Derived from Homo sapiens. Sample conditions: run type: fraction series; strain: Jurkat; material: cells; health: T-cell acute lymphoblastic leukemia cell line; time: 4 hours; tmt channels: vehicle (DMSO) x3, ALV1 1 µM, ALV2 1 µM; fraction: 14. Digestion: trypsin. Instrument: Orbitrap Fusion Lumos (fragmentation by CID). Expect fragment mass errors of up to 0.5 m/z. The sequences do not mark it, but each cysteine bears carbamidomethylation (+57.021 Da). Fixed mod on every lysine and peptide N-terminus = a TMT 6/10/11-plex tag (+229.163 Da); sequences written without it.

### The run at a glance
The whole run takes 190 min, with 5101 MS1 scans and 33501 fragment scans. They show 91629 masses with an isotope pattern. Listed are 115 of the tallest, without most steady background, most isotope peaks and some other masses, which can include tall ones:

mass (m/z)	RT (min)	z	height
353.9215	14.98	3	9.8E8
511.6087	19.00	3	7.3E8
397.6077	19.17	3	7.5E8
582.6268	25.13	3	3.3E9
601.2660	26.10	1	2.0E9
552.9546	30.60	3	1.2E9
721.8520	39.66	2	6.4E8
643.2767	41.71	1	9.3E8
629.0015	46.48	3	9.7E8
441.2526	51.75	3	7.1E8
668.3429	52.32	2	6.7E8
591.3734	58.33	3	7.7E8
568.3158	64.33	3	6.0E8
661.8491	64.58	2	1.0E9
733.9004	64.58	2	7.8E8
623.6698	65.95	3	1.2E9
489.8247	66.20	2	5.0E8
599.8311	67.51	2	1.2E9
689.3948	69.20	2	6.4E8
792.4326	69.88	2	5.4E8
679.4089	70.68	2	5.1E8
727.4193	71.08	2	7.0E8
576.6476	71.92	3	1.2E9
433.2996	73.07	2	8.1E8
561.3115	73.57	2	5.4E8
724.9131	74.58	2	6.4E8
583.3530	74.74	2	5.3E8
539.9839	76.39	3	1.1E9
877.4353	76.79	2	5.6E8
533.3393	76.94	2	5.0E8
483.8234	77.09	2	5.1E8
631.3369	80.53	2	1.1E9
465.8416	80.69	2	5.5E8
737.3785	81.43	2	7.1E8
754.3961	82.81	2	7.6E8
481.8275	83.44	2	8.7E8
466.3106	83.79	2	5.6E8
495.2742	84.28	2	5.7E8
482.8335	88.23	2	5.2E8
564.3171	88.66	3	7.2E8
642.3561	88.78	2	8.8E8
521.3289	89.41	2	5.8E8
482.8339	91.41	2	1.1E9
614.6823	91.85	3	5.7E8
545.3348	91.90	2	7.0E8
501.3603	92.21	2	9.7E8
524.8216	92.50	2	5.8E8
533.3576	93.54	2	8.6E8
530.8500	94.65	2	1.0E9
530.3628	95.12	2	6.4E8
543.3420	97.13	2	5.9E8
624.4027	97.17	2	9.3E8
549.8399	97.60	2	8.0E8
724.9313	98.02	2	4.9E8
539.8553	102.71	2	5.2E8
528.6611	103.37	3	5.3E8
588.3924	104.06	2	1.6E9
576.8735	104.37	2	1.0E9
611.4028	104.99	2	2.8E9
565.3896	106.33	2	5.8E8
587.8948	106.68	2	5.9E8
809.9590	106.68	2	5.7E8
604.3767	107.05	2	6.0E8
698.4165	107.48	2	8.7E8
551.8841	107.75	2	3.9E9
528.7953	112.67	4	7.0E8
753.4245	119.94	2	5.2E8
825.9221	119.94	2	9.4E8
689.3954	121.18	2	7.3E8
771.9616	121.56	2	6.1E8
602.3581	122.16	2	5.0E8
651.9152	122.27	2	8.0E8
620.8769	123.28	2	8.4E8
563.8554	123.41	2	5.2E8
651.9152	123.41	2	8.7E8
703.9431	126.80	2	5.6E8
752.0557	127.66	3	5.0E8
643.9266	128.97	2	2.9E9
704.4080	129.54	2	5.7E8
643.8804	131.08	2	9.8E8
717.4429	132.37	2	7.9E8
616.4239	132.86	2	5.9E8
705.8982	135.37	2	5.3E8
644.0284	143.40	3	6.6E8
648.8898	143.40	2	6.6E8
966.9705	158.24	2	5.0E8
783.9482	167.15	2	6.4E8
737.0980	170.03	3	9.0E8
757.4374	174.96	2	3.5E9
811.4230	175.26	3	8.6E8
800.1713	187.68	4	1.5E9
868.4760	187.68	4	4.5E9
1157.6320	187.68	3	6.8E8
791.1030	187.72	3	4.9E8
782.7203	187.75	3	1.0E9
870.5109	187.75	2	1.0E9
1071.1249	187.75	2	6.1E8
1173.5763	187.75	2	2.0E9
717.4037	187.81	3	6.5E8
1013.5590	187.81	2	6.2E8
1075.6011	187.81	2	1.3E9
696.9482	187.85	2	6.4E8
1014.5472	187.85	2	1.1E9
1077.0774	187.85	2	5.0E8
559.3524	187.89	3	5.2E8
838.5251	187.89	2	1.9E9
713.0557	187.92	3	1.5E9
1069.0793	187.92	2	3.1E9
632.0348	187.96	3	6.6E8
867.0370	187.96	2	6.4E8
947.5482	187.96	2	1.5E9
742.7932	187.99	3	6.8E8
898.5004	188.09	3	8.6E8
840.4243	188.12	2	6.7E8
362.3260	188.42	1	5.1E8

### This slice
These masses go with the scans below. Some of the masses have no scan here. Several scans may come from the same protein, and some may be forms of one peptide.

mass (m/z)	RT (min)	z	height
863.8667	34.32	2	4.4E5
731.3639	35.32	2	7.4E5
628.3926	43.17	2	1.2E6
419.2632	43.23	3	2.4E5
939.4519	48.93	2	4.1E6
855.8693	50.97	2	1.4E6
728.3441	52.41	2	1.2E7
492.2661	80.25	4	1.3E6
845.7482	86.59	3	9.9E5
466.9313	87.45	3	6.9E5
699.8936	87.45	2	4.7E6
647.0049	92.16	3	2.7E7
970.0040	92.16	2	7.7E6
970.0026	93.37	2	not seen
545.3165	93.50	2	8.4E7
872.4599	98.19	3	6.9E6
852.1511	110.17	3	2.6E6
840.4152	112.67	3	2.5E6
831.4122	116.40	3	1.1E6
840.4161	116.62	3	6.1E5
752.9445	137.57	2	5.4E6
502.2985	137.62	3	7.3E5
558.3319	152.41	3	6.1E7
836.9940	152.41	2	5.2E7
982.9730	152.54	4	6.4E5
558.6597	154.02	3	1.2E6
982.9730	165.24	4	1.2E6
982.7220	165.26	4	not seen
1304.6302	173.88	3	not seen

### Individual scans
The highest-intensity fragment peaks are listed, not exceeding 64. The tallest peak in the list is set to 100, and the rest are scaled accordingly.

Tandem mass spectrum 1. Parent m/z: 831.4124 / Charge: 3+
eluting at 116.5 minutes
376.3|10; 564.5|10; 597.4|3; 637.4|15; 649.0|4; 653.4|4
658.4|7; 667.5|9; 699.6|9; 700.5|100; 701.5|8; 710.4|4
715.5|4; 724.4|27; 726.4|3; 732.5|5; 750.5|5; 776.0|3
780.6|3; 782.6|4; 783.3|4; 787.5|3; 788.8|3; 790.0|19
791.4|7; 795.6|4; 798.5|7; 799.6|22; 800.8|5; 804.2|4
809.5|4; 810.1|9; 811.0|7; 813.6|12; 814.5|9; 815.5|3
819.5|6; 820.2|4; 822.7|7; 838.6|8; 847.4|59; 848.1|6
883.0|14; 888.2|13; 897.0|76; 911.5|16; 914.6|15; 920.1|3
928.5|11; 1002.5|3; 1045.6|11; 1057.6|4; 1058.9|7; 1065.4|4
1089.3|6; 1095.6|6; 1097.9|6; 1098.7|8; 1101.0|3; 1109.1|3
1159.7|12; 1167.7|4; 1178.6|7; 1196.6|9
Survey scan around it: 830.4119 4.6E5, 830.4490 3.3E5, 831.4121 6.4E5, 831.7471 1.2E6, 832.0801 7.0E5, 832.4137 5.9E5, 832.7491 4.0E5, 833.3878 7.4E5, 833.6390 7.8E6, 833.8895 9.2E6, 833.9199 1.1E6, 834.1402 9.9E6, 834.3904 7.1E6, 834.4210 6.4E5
Candidate: not identified

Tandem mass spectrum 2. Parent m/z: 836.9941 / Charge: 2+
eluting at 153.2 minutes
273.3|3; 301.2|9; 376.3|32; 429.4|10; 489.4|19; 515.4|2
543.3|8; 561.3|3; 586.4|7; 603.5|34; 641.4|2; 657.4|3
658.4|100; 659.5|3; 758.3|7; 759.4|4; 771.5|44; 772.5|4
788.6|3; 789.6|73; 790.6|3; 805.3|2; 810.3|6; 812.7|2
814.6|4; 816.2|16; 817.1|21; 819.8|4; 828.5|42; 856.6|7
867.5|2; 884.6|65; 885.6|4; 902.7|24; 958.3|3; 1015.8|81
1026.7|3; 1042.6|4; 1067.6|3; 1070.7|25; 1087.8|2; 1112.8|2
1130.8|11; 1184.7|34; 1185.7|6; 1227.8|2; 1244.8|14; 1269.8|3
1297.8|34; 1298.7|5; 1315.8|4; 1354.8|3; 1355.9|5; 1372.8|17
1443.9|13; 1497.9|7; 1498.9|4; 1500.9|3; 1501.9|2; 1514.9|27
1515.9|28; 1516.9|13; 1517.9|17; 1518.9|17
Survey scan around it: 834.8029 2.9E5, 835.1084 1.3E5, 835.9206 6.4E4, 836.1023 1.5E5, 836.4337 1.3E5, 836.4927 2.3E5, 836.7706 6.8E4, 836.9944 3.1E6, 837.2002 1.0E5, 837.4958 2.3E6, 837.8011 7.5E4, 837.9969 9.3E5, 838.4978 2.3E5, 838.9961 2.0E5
Candidate: AQNDLIWNIK 0.99
Source protein: Poly [ADP-ribose] polymerase 1 (PARP1, P09874)
Interpreted peaks: {"273.3": "a1+", "301.2": "b1+", "376.3": "y1+", "429.4": "b2+", "489.4": "y2+", "515.4": "a3+", "543.3": "b3+", "586.4": "y3-NH3+", "603.5": "y3+", "641.4": "b4-NH3+", "658.4": "b4+", "659.5": "b4+ isotope", "771.5": "b5+", "789.6": "y4+", "790.6": "y4+ isotope", "828.5": "p-H2O++", "856.6": "a6+", "867.5": "b6-NH3+", "884.6": "b6+", "902.7": "y5+", "1015.8": "y6+", "1042.6": "a7+", "1070.7": "b7+", "1112.8": "y7-H2O+", "1130.8": "y7+", "1184.7": "b8+", "1185.7": "b8+ isotope", "1227.8": "y8-NH3+", "1244.8": "y8+", "1269.8": "a9+", "1297.8": "b9+", "1298.7": "b9+ isotope", "1354.8": "y9-H2O+", "1355.9": "y9-NH3+", "1372.8": "y9+"}

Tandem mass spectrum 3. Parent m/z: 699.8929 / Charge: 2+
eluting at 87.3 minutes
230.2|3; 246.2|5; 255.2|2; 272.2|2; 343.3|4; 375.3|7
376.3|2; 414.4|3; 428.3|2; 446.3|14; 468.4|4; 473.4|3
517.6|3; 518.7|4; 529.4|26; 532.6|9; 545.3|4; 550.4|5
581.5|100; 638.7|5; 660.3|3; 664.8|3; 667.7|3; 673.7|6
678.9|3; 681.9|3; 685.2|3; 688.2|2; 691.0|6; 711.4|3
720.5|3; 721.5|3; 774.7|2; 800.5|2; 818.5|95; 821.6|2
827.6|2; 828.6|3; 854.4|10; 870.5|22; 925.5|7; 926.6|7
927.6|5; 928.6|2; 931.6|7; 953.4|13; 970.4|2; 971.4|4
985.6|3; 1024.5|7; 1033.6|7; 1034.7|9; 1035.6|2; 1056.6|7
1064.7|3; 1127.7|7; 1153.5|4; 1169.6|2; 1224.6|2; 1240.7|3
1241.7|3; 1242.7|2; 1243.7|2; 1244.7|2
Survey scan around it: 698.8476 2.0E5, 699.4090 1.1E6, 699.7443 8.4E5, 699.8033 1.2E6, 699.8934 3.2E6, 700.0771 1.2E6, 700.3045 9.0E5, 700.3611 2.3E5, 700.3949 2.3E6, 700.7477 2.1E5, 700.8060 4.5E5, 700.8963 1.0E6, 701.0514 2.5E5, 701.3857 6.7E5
Candidate: LADSSDLPVPR 0.99
Source protein: Protein NPAT (NPAT, Q14207)
Interpreted peaks: {"255.2": "y2-NH3+", "272.2": "y2+", "343.3": "b1+", "414.4": "b2+", "468.4": "y4+", "529.4": "b3+", "581.5": "y5+", "691.0": "p-H2O++", "800.5": "b6-H2O+", "818.5": "b6+", "870.5": "y8+", "931.6": "b7+", "985.6": "y9+", "1056.6": "y10+", "1127.7": "b9+"}

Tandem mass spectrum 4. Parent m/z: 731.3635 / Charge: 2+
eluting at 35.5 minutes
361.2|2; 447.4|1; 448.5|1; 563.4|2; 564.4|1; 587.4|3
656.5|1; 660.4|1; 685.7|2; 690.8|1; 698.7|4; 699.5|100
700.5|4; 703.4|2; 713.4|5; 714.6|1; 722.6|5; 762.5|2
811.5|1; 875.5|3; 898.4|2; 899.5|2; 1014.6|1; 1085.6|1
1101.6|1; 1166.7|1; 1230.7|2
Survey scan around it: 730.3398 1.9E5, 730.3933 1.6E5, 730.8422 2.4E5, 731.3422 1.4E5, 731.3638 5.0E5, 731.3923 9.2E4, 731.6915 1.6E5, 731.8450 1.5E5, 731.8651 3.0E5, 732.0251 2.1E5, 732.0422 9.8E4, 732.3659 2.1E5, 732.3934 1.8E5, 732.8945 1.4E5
Candidate: M(ox)AGQEIPEEGR 0.90
Source protein: WW domain-binding protein 11 (WBP11, Q9Y2W2)
Interpreted peaks: {"587.4": "y5+", "722.6": "p-H2O++", "762.5": "b5+", "875.5": "b6+", "1101.6": "b8+", "1230.7": "b9+"}

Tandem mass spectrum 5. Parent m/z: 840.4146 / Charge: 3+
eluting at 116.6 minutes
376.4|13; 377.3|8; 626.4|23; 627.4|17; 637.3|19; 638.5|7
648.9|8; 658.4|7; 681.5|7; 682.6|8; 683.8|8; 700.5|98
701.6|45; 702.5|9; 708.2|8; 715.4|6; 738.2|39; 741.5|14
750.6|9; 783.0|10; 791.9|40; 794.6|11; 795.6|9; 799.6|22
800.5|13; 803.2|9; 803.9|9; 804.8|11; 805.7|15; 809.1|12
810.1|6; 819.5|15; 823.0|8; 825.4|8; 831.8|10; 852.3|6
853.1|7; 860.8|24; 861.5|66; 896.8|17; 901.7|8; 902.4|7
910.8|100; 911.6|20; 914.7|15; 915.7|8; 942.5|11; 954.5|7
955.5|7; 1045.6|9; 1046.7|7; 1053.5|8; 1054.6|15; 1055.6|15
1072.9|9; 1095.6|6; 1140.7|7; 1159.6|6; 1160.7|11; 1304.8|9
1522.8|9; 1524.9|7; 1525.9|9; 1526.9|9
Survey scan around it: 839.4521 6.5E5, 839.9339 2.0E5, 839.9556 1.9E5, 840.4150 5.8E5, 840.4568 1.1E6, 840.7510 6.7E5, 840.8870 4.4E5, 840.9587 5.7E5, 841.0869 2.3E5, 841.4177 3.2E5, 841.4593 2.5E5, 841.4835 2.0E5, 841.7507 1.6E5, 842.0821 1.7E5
Candidate: YEDICPS(fo)THNMDVPNIK 0.55; or YEDICPST(fo)HNMDVPNIK 0.35
Localization is not certain.
Source protein: Eukaryotic translation initiation factor 5A-1 (EIF5A, P63241) (or a close relative)
Interpreted peaks (first sequence): {"376.4": "y1+", "637.3": "b3+", "638.5": "b3+ isotope", "648.9": "y9++", "682.6": "y4-H2O+", "700.5": "y4+", "701.6": "y4+ isotope", "738.2": "b10++", "794.6": "b11-H2O++", "799.6": "y5+", "800.5": "y5+ isotope", "803.2": "b11++", "805.7": "y12++", "860.8": "b12++", "910.8": "b13++", "914.7": "y6+", "915.7": "y6+ isotope", "942.5": "y14++", "1045.6": "y7+", "1046.7": "y7+ isotope", "1072.9": "b16++", "1159.6": "y8+"}

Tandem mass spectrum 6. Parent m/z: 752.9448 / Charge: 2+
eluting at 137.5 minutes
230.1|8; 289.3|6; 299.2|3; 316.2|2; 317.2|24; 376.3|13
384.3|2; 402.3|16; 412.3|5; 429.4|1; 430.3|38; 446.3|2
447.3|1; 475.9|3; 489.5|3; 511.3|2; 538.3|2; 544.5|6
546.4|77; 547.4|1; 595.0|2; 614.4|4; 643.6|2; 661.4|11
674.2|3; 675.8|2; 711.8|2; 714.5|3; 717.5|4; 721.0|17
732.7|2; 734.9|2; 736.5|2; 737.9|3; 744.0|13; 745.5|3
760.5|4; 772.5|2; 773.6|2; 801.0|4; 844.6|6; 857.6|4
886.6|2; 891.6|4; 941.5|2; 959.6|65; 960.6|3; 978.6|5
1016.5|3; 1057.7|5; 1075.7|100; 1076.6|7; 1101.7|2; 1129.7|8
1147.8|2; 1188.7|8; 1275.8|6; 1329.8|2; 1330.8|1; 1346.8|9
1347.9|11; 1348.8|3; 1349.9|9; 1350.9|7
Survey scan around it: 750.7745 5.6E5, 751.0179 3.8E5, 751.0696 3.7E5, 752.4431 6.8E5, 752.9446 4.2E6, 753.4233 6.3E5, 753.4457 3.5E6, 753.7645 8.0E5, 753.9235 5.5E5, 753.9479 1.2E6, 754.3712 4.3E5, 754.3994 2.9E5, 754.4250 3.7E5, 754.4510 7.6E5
Candidate: SIPSMVDGLK 0.99
Source protein: DNA topoisomerase 2-alpha (TOP2A, P11388)
Interpreted peaks: {"289.3": "a1+", "317.2": "b1+", "376.3": "y1+", "402.3": "a2+", "412.3": "b2-H2O+", "430.3": "b2+", "489.5": "y2+", "538.3": "y8++", "546.4": "y3+", "547.4": "y3+ isotope", "595.0": "y9++", "614.4": "b4+", "661.4": "y4+", "717.5": "a5+", "744.0": "p-H2O++", "745.5": "b5+", "760.5": "y5+", "844.6": "b6+", "891.6": "y6+", "959.6": "b7+", "978.6": "y7+", "1016.5": "b8+", "1057.7": "y8-H2O+", "1075.7": "y8+", "1076.6": "y8+ isotope", "1101.7": "a9+", "1129.7": "b9+", "1188.7": "y9+"}

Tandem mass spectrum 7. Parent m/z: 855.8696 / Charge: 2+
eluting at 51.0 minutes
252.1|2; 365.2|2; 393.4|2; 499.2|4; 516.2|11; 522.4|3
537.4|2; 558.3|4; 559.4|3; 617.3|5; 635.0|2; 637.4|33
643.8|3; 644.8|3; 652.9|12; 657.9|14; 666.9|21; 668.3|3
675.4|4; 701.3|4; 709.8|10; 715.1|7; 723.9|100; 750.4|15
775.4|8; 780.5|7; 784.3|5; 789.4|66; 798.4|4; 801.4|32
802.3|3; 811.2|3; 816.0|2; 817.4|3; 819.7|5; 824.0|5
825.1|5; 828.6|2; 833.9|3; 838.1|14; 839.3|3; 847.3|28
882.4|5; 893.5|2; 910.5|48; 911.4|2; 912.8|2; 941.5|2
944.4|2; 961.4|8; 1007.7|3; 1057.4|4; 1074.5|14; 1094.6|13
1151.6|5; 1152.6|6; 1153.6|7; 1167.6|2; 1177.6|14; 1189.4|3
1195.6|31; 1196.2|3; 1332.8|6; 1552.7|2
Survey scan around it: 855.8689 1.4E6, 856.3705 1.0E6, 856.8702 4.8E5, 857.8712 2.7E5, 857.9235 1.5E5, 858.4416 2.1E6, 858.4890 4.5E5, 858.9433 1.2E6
Candidate: YEDICPSTHNMD 0.99
Source protein: Eukaryotic translation initiation factor 5A-1 (EIF5A, P63241) (or a close relative)
Interpreted peaks: {"365.2": "a1+", "393.4": "b1+", "499.2": "y4-NH3+", "516.2": "y4+", "522.4": "b2+", "617.3": "y5+", "637.4": "b3+", "657.9": "b9-H2O++", "666.9": "b9++", "723.9": "b10++", "750.4": "b4+", "784.3": "y7-NH3+", "789.4": "b11++", "801.4": "y7+", "802.3": "y7+ isotope", "882.4": "a5+", "910.5": "b5+", "911.4": "b5+ isotope", "944.4": "y8-NH3+", "961.4": "y8+", "1057.4": "y9-NH3+", "1074.5": "y9+", "1094.6": "b7+", "1167.6": "a8+", "1177.6": "b8-H2O+", "1189.4": "y10+", "1195.6": "b8+", "1332.8": "b9+"}

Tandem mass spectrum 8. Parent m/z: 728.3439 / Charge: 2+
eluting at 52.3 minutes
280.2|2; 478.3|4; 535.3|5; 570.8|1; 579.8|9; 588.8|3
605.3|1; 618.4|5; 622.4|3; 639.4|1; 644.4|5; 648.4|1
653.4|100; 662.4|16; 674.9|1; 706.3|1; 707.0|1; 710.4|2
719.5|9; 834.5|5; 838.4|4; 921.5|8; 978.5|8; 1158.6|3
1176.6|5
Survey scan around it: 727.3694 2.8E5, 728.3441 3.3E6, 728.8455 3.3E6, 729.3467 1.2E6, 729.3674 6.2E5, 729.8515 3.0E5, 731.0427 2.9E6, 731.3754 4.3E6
Candidate: SDSVTDSGPTFN 0.99
Source protein: DNA topoisomerase 2-alpha (TOP2A, P11388)
Interpreted peaks: {"280.2": "y2+", "478.3": "y4+", "535.3": "y5+", "605.3": "y6-NH3+", "618.4": "b4+", "622.4": "y6+", "719.5": "b5+", "834.5": "b6+", "838.4": "y8+", "921.5": "b7+", "978.5": "b8+", "1158.6": "b10-H2O+", "1176.6": "b10+"}

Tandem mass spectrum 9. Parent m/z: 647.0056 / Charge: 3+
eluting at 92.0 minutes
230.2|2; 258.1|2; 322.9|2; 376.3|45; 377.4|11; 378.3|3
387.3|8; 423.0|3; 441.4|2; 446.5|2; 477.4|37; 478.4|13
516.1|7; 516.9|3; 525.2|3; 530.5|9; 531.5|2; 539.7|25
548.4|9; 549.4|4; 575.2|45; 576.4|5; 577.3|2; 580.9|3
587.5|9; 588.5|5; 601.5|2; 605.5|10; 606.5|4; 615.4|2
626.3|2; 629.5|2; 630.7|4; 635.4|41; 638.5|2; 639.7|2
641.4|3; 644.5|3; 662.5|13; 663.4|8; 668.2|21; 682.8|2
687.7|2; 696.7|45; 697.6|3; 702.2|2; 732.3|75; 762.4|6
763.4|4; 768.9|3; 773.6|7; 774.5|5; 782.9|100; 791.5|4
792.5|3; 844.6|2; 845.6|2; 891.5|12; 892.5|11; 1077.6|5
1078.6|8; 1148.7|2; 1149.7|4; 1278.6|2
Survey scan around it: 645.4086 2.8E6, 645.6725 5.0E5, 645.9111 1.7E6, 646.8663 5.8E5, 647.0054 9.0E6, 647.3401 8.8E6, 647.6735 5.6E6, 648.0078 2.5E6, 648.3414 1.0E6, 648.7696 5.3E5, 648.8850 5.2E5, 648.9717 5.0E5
Candidate: SCVSVEWAEGGATK 0.99
Source protein: Kinesin-like protein KIF2C (KIF2C, Q99661)
Interpreted peaks: {"376.3": "y1+", "377.4": "y1+ isotope", "477.4": "y2+", "478.4": "y2+ isotope", "530.5": "b7-H2O++ or y3-H2O+", "539.7": "b7++", "548.4": "y3+", "549.4": "y3+ isotope", "575.2": "b8++", "576.4": "b3+", "577.3": "b3+ isotope", "587.5": "y4-H2O+", "605.5": "y4+", "606.5": "y4+ isotope", "635.4": "a4+", "644.5": "y5-H2O+", "662.5": "y5+", "668.2": "b10++", "696.7": "b11++", "732.3": "y12++ or b12++", "762.4": "b5+", "763.4": "b5+ isotope", "782.9": "b13++", "791.5": "y6+", "891.5": "b6+", "1077.6": "b7+", "1148.7": "b8+"}

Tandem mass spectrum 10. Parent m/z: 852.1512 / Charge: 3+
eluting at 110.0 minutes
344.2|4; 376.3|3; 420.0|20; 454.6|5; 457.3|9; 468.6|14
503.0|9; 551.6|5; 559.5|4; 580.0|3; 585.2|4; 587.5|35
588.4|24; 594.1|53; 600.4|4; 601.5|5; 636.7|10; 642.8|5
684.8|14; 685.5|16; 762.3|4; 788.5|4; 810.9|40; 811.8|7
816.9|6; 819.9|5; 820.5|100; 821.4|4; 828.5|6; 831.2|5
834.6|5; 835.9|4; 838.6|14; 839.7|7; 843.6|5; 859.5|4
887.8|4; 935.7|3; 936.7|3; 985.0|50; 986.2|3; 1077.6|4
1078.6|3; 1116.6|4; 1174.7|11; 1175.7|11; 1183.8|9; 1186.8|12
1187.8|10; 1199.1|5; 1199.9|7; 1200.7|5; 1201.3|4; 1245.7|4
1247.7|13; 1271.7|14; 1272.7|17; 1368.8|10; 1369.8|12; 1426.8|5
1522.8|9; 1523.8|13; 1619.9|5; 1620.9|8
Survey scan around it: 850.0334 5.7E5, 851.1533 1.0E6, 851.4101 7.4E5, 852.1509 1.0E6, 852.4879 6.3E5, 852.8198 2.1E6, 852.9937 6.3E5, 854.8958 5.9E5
Candidate: KPPGPPPGPPPPQVVQMYGR 0.99
Source protein: WW domain-binding protein 11 (WBP11, Q9Y2W2)
Interpreted peaks: {"420.0": "b4++", "468.6": "b5++", "559.5": "a1+", "587.5": "b1+", "594.1": "b8++", "636.7": "y11++", "684.8": "y12++", "810.9": "y15++", "820.5": "b4-H2O+", "821.4": "b4-H2O+ isotope", "838.6": "b4+", "839.7": "b4+ isotope", "887.8": "y17++", "935.7": "b5+", "1077.6": "y9+", "1078.6": "y9+ isotope", "1174.7": "y10+", "1186.8": "b8+", "1187.8": "b8+ isotope", "1271.7": "y11+", "1368.8": "y12+", "1522.8": "y14+", "1619.9": "y15+"}

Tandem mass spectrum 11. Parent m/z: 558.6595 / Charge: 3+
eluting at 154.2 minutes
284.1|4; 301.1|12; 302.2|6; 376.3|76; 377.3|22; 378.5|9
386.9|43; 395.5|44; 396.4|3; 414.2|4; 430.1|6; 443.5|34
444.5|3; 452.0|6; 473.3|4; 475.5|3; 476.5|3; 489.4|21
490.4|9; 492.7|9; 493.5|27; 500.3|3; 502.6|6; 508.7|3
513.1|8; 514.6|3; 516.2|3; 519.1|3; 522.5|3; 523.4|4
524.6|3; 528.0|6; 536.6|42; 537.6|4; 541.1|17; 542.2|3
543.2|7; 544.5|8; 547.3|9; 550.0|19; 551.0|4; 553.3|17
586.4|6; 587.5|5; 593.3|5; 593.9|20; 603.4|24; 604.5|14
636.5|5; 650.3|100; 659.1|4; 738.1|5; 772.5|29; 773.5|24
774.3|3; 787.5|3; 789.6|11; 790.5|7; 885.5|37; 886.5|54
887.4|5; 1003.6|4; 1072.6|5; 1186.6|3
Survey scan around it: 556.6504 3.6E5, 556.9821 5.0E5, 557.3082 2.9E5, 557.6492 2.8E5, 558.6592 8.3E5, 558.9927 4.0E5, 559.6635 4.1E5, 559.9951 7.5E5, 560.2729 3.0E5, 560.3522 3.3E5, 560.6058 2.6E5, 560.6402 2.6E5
Compared with scan 2, the neutral mass is about 0.98 Da heavier. Shared peaks include that scan's b1+, y1+, y2+, y3+ and y4+.
Candidate: AQ(deam)NDLIWNIK 0.65; or AQN(deam)DLIWNIK 0.35
Localization is not certain.
Source protein: Poly [ADP-ribose] polymerase 1 (PARP1, P09874)
Interpreted peaks (first sequence): {"301.1": "b1+", "376.3": "y1+", "377.3": "y1+ isotope", "386.9": "b5++", "395.5": "y4++", "443.5": "b6++", "452.0": "y5++", "489.4": "y2+", "490.4": "y2+ isotope", "536.6": "b7++", "603.4": "y3+", "650.3": "b9++", "772.5": "b5+", "789.6": "y4+", "790.5": "y4+ isotope", "885.5": "b6+"}

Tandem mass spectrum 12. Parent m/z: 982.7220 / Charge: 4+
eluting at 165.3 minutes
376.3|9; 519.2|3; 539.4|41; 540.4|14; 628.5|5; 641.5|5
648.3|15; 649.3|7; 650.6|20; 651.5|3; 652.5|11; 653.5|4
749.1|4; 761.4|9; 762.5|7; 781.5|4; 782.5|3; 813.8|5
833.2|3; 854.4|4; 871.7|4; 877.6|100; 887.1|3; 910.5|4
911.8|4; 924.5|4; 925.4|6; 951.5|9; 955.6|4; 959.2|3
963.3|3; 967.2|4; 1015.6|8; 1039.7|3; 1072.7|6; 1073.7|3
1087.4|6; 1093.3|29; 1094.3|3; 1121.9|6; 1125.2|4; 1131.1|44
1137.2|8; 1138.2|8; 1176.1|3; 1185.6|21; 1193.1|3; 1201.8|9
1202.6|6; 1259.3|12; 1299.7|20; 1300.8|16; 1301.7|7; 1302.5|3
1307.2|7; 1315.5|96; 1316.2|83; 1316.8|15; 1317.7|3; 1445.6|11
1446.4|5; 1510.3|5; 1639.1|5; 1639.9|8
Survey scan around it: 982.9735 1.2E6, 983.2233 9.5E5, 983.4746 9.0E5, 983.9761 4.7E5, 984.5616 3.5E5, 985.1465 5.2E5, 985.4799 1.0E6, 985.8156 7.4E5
Candidate: MEEYKDELEM(ox)QQDEENLPYEEEIYK 0.90; or M(ox)EEYKDELEMQQDEENLPYEEEIYK 0.10
Localization is not certain.
Source protein: N(6)-adenosine-methyltransferase non-catalytic subunit METTL14 (METTL14, Q9HCE5)
Interpreted peaks (first sequence): {"376.3": "y1+", "539.4": "y2+", "540.4": "y2+ isotope", "650.6": "y8++", "652.5": "y3+", "653.5": "y3+ isotope", "749.1": "b8++", "781.5": "y4+", "887.1": "b10++", "910.5": "y5+", "1039.7": "y6+", "1072.7": "b13++", "1137.2": "b14++", "1185.6": "y7-NH3+", "1201.8": "b15++", "1299.7": "y8+", "1300.8": "y8+ isotope", "1315.5": "b17++", "1445.6": "b19++"}

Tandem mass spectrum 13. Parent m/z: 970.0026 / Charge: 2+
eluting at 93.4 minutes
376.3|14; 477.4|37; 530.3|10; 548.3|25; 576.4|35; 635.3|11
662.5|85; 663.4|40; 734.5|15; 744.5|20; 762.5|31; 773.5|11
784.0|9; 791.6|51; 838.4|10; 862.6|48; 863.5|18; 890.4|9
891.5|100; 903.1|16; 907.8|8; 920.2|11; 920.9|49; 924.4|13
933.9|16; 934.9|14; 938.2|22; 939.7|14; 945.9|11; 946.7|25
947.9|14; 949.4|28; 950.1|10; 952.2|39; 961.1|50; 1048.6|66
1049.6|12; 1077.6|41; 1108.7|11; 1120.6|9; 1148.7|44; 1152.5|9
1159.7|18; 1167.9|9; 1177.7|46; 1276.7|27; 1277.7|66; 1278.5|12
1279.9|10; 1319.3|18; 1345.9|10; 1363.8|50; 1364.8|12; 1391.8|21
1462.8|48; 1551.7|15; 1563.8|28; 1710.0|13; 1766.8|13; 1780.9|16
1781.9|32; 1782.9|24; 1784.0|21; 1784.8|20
The same neutral mass as scan 9, in a different charge state. Shared peaks include that scan's b5+, b6+, b7+, b8+, y1+, y2+, y5+ and y6+.
Candidate: SCVSVEWAEGGATK 0.99
Source protein: Kinesin-like protein KIF2C (KIF2C, Q99661)
Interpreted peaks: {"376.3": "y1+", "477.4": "y2+", "548.3": "a3+ or y3+", "576.4": "b3+", "635.3": "a4+", "662.5": "y5+", "734.5": "a5+", "744.5": "b5-H2O+", "762.5": "b5+", "773.5": "y6-H2O+", "791.6": "y6+", "862.6": "y7+", "891.5": "b6+", "961.1": "p-H2O++", "1048.6": "y8+", "1049.6": "y8+ isotope", "1077.6": "b7+", "1120.6": "a8+", "1148.7": "b8+", "1159.7": "y9-H2O+", "1177.7": "y9+", "1276.7": "y10+", "1277.7": "b9+", "1278.5": "b9+ isotope", "1363.8": "y11+", "1364.8": "y11+ isotope", "1391.8": "b11+", "1462.8": "y12+", "1563.8": "b13+"}

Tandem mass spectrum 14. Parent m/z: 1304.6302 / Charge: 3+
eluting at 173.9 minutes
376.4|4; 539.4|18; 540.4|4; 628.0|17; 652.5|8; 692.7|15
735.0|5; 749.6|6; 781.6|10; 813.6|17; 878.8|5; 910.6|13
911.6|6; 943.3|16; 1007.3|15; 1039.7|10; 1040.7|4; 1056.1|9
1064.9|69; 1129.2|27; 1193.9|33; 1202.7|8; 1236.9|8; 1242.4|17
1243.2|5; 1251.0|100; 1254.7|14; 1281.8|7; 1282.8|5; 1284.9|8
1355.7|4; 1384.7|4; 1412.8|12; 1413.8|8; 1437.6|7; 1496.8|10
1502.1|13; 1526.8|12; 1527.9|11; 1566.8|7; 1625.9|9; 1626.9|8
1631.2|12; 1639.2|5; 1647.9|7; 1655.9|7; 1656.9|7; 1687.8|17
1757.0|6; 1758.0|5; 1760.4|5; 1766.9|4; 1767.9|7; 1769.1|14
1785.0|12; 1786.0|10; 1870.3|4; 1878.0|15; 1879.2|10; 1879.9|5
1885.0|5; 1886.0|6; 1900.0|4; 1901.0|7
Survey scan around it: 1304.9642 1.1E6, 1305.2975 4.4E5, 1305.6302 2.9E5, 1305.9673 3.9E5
Against scan 12, the neutral mass is about 15.99 Da lighter. The peaks in common include that scan's y1+, y2+, y3+, y4+, y5+ and y6+. Moved by the same mass, divided by the ion's charge: scan 12's b13++ to 1064.9, b14++ to 1129.2, b15++ to 1193.9.
Candidate: MEEYKDELEMQQDEENLPYEEEIYK 0.99
Source protein: N(6)-adenosine-methyltransferase non-catalytic subunit METTL14 (METTL14, Q9HCE5)
Interpreted peaks: {"376.4": "y1+", "539.4": "y2+", "540.4": "y2+ isotope", "628.0": "b6++", "652.5": "y3+", "692.7": "b7++", "781.6": "y4+", "813.6": "b9++", "910.6": "y5+", "911.6": "y5+ isotope", "943.3": "b11++", "1007.3": "b12++", "1039.7": "y6+", "1040.7": "y6+ isotope", "1064.9": "b13++", "1129.2": "b14++", "1193.9": "b15++", "1202.7": "y7+", "1251.0": "b16++", "1254.7": "b6+", "1281.8": "y8-H2O+", "1282.8": "y8-H2O+ isotope", "1412.8": "y9+", "1413.8": "y9+ isotope", "1496.8": "b8+", "1502.1": "b20++", "1526.8": "y10+", "1527.9": "y10+ isotope", "1625.9": "b9+", "1626.9": "b9+ isotope", "1655.9": "y11+", "1656.9": "y11+ isotope", "1757.0": "b10+", "1758.0": "b10+ isotope", "1766.9": "y12-H2O+", "1769.1": "b24++", "1785.0": "y12+", "1786.0": "y12+ isotope", "1885.0": "b11+", "1886.0": "b11+ isotope", "1900.0": "y13+"}

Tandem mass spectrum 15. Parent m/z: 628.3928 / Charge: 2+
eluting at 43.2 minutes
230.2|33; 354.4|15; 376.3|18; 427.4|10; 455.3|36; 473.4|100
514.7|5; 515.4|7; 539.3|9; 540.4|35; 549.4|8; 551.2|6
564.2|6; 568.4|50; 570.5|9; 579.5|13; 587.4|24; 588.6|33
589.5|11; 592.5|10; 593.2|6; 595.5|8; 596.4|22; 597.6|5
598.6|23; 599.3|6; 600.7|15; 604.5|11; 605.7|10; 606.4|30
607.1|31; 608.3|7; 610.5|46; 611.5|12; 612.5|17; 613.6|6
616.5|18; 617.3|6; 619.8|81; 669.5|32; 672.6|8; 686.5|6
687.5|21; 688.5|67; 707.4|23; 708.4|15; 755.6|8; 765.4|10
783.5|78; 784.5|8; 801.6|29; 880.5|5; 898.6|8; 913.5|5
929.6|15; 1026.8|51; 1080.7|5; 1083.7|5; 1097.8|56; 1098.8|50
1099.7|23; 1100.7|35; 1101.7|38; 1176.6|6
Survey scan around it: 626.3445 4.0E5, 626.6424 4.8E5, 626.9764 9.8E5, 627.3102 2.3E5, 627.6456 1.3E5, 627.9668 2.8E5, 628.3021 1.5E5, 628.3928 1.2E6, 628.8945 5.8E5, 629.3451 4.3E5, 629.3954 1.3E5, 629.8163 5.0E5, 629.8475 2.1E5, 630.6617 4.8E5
Candidate: PQITNPK 0.99
Source protein: WW domain-binding protein 11 (WBP11, Q9Y2W2)
Interpreted peaks: {"376.3": "y1+", "427.4": "a2+", "455.3": "b2+", "473.4": "y2+", "540.4": "a3+", "568.4": "b3+", "570.5": "y3-NH3+", "587.4": "y3+", "619.8": "p-H2O++", "669.5": "b4+", "688.5": "y4+", "755.6": "a5+", "765.4": "b5-H2O+", "783.5": "b5+", "801.6": "y5+", "880.5": "b6+", "929.6": "y6+"}

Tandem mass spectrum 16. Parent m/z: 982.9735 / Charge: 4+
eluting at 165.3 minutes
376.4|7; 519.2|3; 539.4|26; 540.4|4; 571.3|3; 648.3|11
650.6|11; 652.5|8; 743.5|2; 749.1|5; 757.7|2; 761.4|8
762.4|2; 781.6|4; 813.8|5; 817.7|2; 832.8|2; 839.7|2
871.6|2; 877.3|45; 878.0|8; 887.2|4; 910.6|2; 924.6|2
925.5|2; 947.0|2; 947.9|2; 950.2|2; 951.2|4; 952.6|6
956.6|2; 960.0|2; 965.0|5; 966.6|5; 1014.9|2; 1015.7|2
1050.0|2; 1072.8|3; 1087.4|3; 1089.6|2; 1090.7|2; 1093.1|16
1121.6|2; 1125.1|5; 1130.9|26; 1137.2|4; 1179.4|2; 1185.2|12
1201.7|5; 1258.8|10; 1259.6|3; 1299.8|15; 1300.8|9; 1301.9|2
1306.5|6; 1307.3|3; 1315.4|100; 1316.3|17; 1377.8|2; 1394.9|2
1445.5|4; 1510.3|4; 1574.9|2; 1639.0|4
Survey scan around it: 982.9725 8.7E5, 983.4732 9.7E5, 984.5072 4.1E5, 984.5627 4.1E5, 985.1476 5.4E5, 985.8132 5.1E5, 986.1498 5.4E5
Candidate: MEEYKDELEM(ox)QQDEENLPYEEEIYK picked at isotope +1 0.75; or M(ox)EEYKDELEMQQDEENLPYEEEIYK picked at isotope +1 0.15
Localization is not certain.
Source protein: N(6)-adenosine-methyltransferase non-catalytic subunit METTL14 (METTL14, Q9HCE5)
Interpreted peaks (first sequence): {"376.4": "y1+", "539.4": "y2+", "540.4": "y2+ isotope", "650.6": "y8++", "652.5": "y3+", "749.1": "b8++", "781.6": "y4+", "878.0": "b10-H2O++", "887.2": "b10++", "910.6": "y5+", "1072.8": "b13++", "1121.6": "b5-H2O+", "1137.2": "b14++", "1201.7": "b15++", "1258.8": "b16++", "1299.8": "y8+", "1300.8": "y8+ isotope", "1315.4": "b17++"}

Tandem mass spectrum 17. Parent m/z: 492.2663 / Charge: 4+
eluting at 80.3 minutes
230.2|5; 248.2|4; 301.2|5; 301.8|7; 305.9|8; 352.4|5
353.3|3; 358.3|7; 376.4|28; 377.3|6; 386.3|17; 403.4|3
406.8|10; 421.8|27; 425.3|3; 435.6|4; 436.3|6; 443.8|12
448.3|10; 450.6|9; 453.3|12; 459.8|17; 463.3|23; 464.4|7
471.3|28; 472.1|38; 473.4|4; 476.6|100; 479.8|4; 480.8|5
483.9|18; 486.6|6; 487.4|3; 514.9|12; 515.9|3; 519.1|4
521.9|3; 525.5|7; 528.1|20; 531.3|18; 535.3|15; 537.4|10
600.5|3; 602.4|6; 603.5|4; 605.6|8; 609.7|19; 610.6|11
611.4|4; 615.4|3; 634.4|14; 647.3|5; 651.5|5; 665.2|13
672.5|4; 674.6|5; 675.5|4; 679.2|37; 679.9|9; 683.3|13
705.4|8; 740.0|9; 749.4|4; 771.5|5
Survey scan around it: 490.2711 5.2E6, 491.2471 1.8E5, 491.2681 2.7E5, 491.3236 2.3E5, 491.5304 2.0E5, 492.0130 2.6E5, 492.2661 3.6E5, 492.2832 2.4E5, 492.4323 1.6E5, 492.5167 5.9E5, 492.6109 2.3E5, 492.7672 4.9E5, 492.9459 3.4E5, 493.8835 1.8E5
Candidate: QPM(ox)FYHLGHFSK 0.99
Source protein: Lysosomal acid glucosylceramidase (GBA1, P04062)
Interpreted peaks: {"376.4": "y1+", "377.3": "y1+ isotope", "406.8": "y8+++", "463.3": "y2+", "464.4": "y2+ isotope", "528.1": "y7++", "602.4": "b3+", "609.7": "y8++", "679.2": "b9++", "683.3": "y9++", "749.4": "b4+"}

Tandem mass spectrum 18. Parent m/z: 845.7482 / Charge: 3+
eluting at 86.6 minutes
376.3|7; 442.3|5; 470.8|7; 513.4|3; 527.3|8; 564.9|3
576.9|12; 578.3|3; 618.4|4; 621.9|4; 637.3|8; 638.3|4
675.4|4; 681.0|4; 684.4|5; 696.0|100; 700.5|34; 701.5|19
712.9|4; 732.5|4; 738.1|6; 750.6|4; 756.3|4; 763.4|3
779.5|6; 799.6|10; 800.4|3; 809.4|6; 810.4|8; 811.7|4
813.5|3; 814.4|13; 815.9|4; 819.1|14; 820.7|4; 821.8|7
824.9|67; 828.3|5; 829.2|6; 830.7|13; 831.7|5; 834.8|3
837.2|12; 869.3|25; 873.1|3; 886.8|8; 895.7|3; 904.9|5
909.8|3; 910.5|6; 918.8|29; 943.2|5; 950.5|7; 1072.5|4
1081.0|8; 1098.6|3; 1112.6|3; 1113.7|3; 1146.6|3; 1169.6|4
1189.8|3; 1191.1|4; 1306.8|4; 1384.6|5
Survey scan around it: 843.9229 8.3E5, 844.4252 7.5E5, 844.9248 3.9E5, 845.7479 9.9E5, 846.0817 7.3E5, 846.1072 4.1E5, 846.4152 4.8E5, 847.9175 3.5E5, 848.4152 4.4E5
Relative to scan 7, this peptide measures about 824.50 Da heavier. The peaks in common include scan 7's b3+, b4+ and b5+.
Candidate: YEDICPS(fo)THNM(ox)DVPNIK 0.50; or YEDICPST(fo)HNM(ox)DVPNIK 0.35
Localization is not certain.
Source protein: Eukaryotic translation initiation factor 5A-1 (EIF5A, P63241) (or a close relative)
Interpreted peaks (first sequence): {"376.3": "y1+", "637.3": "b3+", "638.3": "b3+ isotope", "681.0": "b9++", "700.5": "y4+", "701.5": "y4+ isotope", "732.5": "b4-H2O+", "750.6": "b4+", "799.6": "y5+", "800.4": "y5+ isotope", "813.5": "y12++", "869.3": "b12++", "910.5": "b5+", "918.8": "b13++"}

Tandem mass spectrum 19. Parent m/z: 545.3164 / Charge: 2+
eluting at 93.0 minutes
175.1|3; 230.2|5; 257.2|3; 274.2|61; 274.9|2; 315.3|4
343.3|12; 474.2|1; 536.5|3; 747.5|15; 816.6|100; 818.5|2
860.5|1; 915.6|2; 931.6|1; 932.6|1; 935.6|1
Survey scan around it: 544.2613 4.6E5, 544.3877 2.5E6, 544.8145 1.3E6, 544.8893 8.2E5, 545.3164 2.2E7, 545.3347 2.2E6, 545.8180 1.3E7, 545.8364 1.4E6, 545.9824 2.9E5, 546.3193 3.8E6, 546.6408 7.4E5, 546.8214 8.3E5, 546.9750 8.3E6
Candidate: IPNFDVR 0.98
Source protein: DNA topoisomerase 2-alpha (TOP2A, P11388)
Interpreted peaks: {"175.1": "y1+", "257.2": "y2-NH3+", "274.2": "y2+", "315.3": "a1+", "343.3": "b1+", "747.5": "y6+", "816.6": "b5+", "915.6": "b6+"}

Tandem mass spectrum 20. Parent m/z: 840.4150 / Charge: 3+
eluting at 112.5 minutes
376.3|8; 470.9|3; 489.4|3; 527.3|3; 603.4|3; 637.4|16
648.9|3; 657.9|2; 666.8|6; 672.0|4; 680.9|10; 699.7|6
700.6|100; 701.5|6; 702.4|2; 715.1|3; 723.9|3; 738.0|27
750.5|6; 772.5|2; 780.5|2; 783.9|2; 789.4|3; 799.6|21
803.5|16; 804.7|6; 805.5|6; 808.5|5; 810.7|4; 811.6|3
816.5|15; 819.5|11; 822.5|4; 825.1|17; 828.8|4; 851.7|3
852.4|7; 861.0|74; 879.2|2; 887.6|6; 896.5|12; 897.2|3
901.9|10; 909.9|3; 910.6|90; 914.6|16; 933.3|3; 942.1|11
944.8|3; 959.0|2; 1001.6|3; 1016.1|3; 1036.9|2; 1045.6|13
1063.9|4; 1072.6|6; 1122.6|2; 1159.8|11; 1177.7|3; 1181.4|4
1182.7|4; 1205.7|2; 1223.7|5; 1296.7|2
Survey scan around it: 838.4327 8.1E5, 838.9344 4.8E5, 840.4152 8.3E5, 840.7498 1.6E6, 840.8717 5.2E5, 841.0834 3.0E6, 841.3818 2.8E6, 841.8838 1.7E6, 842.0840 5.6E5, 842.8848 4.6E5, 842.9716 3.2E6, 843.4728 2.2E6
Candidate: YEDICPS(fo)THNMDVPNIK 0.80; or YEDICPST(fo)HNMDVPNIK 0.05
Localization is not certain.
Source protein: Eukaryotic translation initiation factor 5A-1 (EIF5A, P63241) (or a close relative)
Interpreted peaks (first sequence): {"376.3": "y1+", "489.4": "y2+", "603.4": "y3+", "637.4": "b3+", "648.9": "y9++", "680.9": "b9++", "699.7": "y10++", "700.6": "y4+", "701.5": "y4+ isotope", "738.0": "b10++", "750.5": "b4+", "799.6": "y5+", "803.5": "b11++", "805.5": "y12++", "861.0": "b12++", "901.9": "b13-H2O++ or b13-NH3++", "910.6": "b13++", "914.6": "y6+", "942.1": "y14++", "1016.1": "b15++", "1045.6": "y7+", "1072.6": "b16++", "1122.6": "b7+", "1159.8": "y8+", "1223.7": "b8+", "1296.7": "y9+"}

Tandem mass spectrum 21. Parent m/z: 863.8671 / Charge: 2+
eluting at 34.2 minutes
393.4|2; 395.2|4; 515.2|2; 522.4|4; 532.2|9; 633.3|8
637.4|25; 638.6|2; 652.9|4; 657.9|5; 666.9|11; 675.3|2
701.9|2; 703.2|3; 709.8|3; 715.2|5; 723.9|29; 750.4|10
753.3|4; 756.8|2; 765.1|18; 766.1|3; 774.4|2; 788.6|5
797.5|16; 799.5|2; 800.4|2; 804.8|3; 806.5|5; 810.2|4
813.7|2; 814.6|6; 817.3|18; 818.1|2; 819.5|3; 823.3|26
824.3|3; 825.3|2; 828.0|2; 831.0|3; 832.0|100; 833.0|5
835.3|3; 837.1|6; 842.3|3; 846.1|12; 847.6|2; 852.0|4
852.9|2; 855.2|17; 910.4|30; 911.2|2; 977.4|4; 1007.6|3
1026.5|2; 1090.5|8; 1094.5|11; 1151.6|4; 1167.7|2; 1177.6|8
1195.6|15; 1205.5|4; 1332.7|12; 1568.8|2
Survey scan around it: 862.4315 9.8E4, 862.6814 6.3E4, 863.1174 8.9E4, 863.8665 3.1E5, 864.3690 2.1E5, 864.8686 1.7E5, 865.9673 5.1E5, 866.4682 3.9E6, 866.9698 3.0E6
Compared with scan 7, the neutral mass is about 16.00 Da heavier. Recurring here: that scan's b3+, b4+, b5+, b7+, b8+, b9+, b9++ and b10++. Moved by the same mass, divided by the ion's charge: that scan's b11++ to 797.5, y4+ to 532.2, y5+ to 633.3, y7+ to 817.3, y8+ to 977.4.
Candidate: YEDICPSTHNM(ox)D 0.99
Source protein: Eukaryotic translation initiation factor 5A-1 (EIF5A, P63241) (or a close relative)
Interpreted peaks: {"393.4": "b1+", "395.2": "y3+", "515.2": "y4-NH3+", "522.4": "b2+", "532.2": "y4+", "633.3": "y5+", "637.4": "b3+", "666.9": "b9++", "703.2": "y6-NH3+", "723.9": "b10++", "750.4": "b4+", "797.5": "b11++", "817.3": "y7+", "855.2": "p-H2O++", "910.4": "b5+", "977.4": "y8+", "1007.6": "b6+", "1090.5": "y9+", "1094.5": "b7+", "1167.7": "a8+", "1177.6": "b8-H2O+", "1195.6": "b8+", "1205.5": "y10+", "1332.7": "b9+"}

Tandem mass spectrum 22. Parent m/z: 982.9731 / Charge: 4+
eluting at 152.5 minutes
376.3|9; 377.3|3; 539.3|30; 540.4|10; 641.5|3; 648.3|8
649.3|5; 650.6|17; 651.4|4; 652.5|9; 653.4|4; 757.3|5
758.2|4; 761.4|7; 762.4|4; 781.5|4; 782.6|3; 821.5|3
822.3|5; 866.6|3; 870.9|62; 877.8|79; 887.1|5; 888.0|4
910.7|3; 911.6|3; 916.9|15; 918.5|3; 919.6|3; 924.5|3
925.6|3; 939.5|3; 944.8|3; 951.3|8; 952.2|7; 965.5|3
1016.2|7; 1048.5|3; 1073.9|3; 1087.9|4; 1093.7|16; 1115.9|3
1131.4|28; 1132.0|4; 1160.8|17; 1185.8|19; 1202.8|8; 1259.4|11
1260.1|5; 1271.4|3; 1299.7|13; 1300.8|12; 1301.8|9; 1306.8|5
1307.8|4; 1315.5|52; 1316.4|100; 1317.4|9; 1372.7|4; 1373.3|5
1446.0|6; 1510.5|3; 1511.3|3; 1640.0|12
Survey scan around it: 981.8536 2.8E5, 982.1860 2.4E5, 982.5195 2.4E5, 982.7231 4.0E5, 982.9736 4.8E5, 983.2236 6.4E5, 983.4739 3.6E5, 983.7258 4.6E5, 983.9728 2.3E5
Candidate: M(ox)EEYKDELEMQQDEENLPYEEEIYK picked at isotope +1 0.85; or MEEYKDELEM(ox)QQDEENLPYEEEIYK picked at isotope +1 0.05
Localization is not certain.
Source protein: N(6)-adenosine-methyltransferase non-catalytic subunit METTL14 (METTL14, Q9HCE5)
Interpreted peaks (first sequence): {"376.3": "y1+", "377.3": "b1+", "539.3": "y2+", "540.4": "y2+ isotope", "650.6": "y8++", "652.5": "y3+", "653.4": "y3+ isotope", "781.5": "y4+", "782.6": "y4+ isotope", "821.5": "b9++", "887.1": "b10++", "910.7": "y5+", "951.3": "b11++", "1202.8": "y7+", "1299.7": "y8+", "1300.8": "y8+ isotope", "1315.5": "b17++"}

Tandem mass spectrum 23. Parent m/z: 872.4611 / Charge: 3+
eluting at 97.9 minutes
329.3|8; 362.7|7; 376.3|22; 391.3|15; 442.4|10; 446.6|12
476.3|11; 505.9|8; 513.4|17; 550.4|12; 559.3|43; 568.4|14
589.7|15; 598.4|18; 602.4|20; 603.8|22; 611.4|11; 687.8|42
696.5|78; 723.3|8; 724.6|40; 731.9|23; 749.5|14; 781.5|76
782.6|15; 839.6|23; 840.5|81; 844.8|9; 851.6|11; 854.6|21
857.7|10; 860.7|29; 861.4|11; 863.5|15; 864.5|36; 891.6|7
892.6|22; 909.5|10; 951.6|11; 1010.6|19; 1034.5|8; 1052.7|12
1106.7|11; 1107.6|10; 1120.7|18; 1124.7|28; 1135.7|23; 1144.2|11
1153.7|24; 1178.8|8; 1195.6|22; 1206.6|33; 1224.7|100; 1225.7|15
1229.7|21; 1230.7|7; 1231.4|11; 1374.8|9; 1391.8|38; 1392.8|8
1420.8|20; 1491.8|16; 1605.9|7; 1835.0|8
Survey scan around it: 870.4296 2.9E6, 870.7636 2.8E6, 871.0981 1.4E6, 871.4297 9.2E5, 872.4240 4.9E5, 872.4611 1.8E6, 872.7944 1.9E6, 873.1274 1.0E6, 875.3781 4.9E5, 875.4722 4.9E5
Candidate: VLCFDSTTAPVANTQGPNHK 0.99
Source protein: Protein NPAT (NPAT, Q14207)
Interpreted peaks: {"329.3": "b1+", "362.7": "y4++", "376.3": "y1+", "391.3": "y5++", "442.4": "b2+", "476.3": "b6++", "505.9": "y7++", "513.4": "y2+", "598.4": "y9++", "602.4": "b3+", "696.5": "y11++", "724.6": "y4+", "731.9": "y12++", "749.5": "b4+", "781.5": "y5+", "864.5": "b5+", "891.6": "y6-H2O+", "892.6": "y6-NH3+", "909.5": "y6+", "951.6": "b6+", "1010.6": "y7+", "1034.5": "b7-H2O+", "1052.7": "b7+", "1106.7": "y8-H2O+", "1107.6": "y8-H2O+ isotope", "1120.7": "b19++", "1124.7": "y8+", "1144.2": "y19++", "1153.7": "b8+", "1195.6": "y9+", "1206.6": "b9-H2O+", "1224.7": "b9+", "1225.7": "b9+ isotope", "1374.8": "y11-NH3+", "1391.8": "y11+", "1392.8": "y11+ isotope", "1420.8": "b11+", "1491.8": "b12+", "1605.9": "b13+", "1835.0": "b15+"}

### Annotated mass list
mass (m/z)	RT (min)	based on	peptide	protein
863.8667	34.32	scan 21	YEDICPSTHNM(ox)D	EIF5A (or a close relative)
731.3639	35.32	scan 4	M(ox)AGQEIPEEGR	WBP11
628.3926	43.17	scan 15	PQITNPK	WBP11
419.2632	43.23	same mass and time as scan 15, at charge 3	PQITNPK	WBP11
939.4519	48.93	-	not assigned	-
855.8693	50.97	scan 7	YEDICPSTHNMD	EIF5A (or a close relative)
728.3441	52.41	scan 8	SDSVTDSGPTFN	TOP2A
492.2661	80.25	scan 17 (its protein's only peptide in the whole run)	QPM(ox)FYHLGHFSK	GBA1 (rests on one peptide)
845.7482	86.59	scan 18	YEDICPS(fo)THNM(ox)DVPNIK (site uncertain)	EIF5A (or a close relative)
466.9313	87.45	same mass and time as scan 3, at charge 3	LADSSDLPVPR	NPAT
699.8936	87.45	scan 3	LADSSDLPVPR	NPAT
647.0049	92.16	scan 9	SCVSVEWAEGGATK	KIF2C
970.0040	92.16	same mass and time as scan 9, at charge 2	SCVSVEWAEGGATK	KIF2C
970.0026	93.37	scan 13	SCVSVEWAEGGATK	KIF2C
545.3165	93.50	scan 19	IPNFDVR	TOP2A
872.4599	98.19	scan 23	VLCFDSTTAPVANTQGPNHK	NPAT
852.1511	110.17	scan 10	KPPGPPPGPPPPQVVQMYGR	WBP11
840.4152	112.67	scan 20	YEDICPS(fo)THNMDVPNIK (site uncertain)	EIF5A (or a close relative)
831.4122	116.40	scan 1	not assigned	-
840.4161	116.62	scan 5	YEDICPS(fo)THNMDVPNIK (site uncertain)	EIF5A (or a close relative)
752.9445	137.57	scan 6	SIPSMVDGLK	TOP2A
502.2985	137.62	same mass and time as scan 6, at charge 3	SIPSMVDGLK	TOP2A
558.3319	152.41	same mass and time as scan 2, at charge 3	AQNDLIWNIK	PARP1
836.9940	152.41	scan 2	AQNDLIWNIK	PARP1
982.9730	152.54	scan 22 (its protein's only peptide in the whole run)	M(ox)EEYKDELEMQQDEENLPYEEEIYK picked at isotope +1 (site uncertain)	METTL14 (rests on one peptide)
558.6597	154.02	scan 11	AQ(deam)NDLIWNIK (site uncertain)	PARP1
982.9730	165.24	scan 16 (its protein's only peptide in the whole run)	MEEYKDELEM(ox)QQDEENLPYEEEIYK picked at isotope +1 (site uncertain)	METTL14 (rests on one peptide)
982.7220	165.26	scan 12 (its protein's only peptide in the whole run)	MEEYKDELEM(ox)QQDEENLPYEEEIYK (site uncertain)	METTL14 (rests on one peptide)
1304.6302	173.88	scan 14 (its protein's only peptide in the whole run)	MEEYKDELEMQQDEENLPYEEEIYK	METTL14 (rests on one peptide)

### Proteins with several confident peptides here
- Scans 3 and 23: 2 peptides of Protein NPAT (NPAT, Q14207). These scans cover residues 1063-1082 and 1259-1269 of its 1427 residues.
- Scans 4, 10 and 15: 3 peptides of WW domain-binding protein 11 (WBP11, Q9Y2W2). These scans cover residues 198-217, 337-347 and 566-572 of its 641 residues.
- Scans 5, 7, 18, 20 and 21: 2 peptides of Eukaryotic translation initiation factor 5A-1 (EIF5A, P63241). These scans cover residues 69-85 of its 154 residues. Each could also come from a close relative.
- Scans 6, 8 and 19: 3 peptides of DNA topoisomerase 2-alpha (TOP2A, P11388). These scans cover residues 714-723, 864-870 and 1115-1126 of its 1531 residues.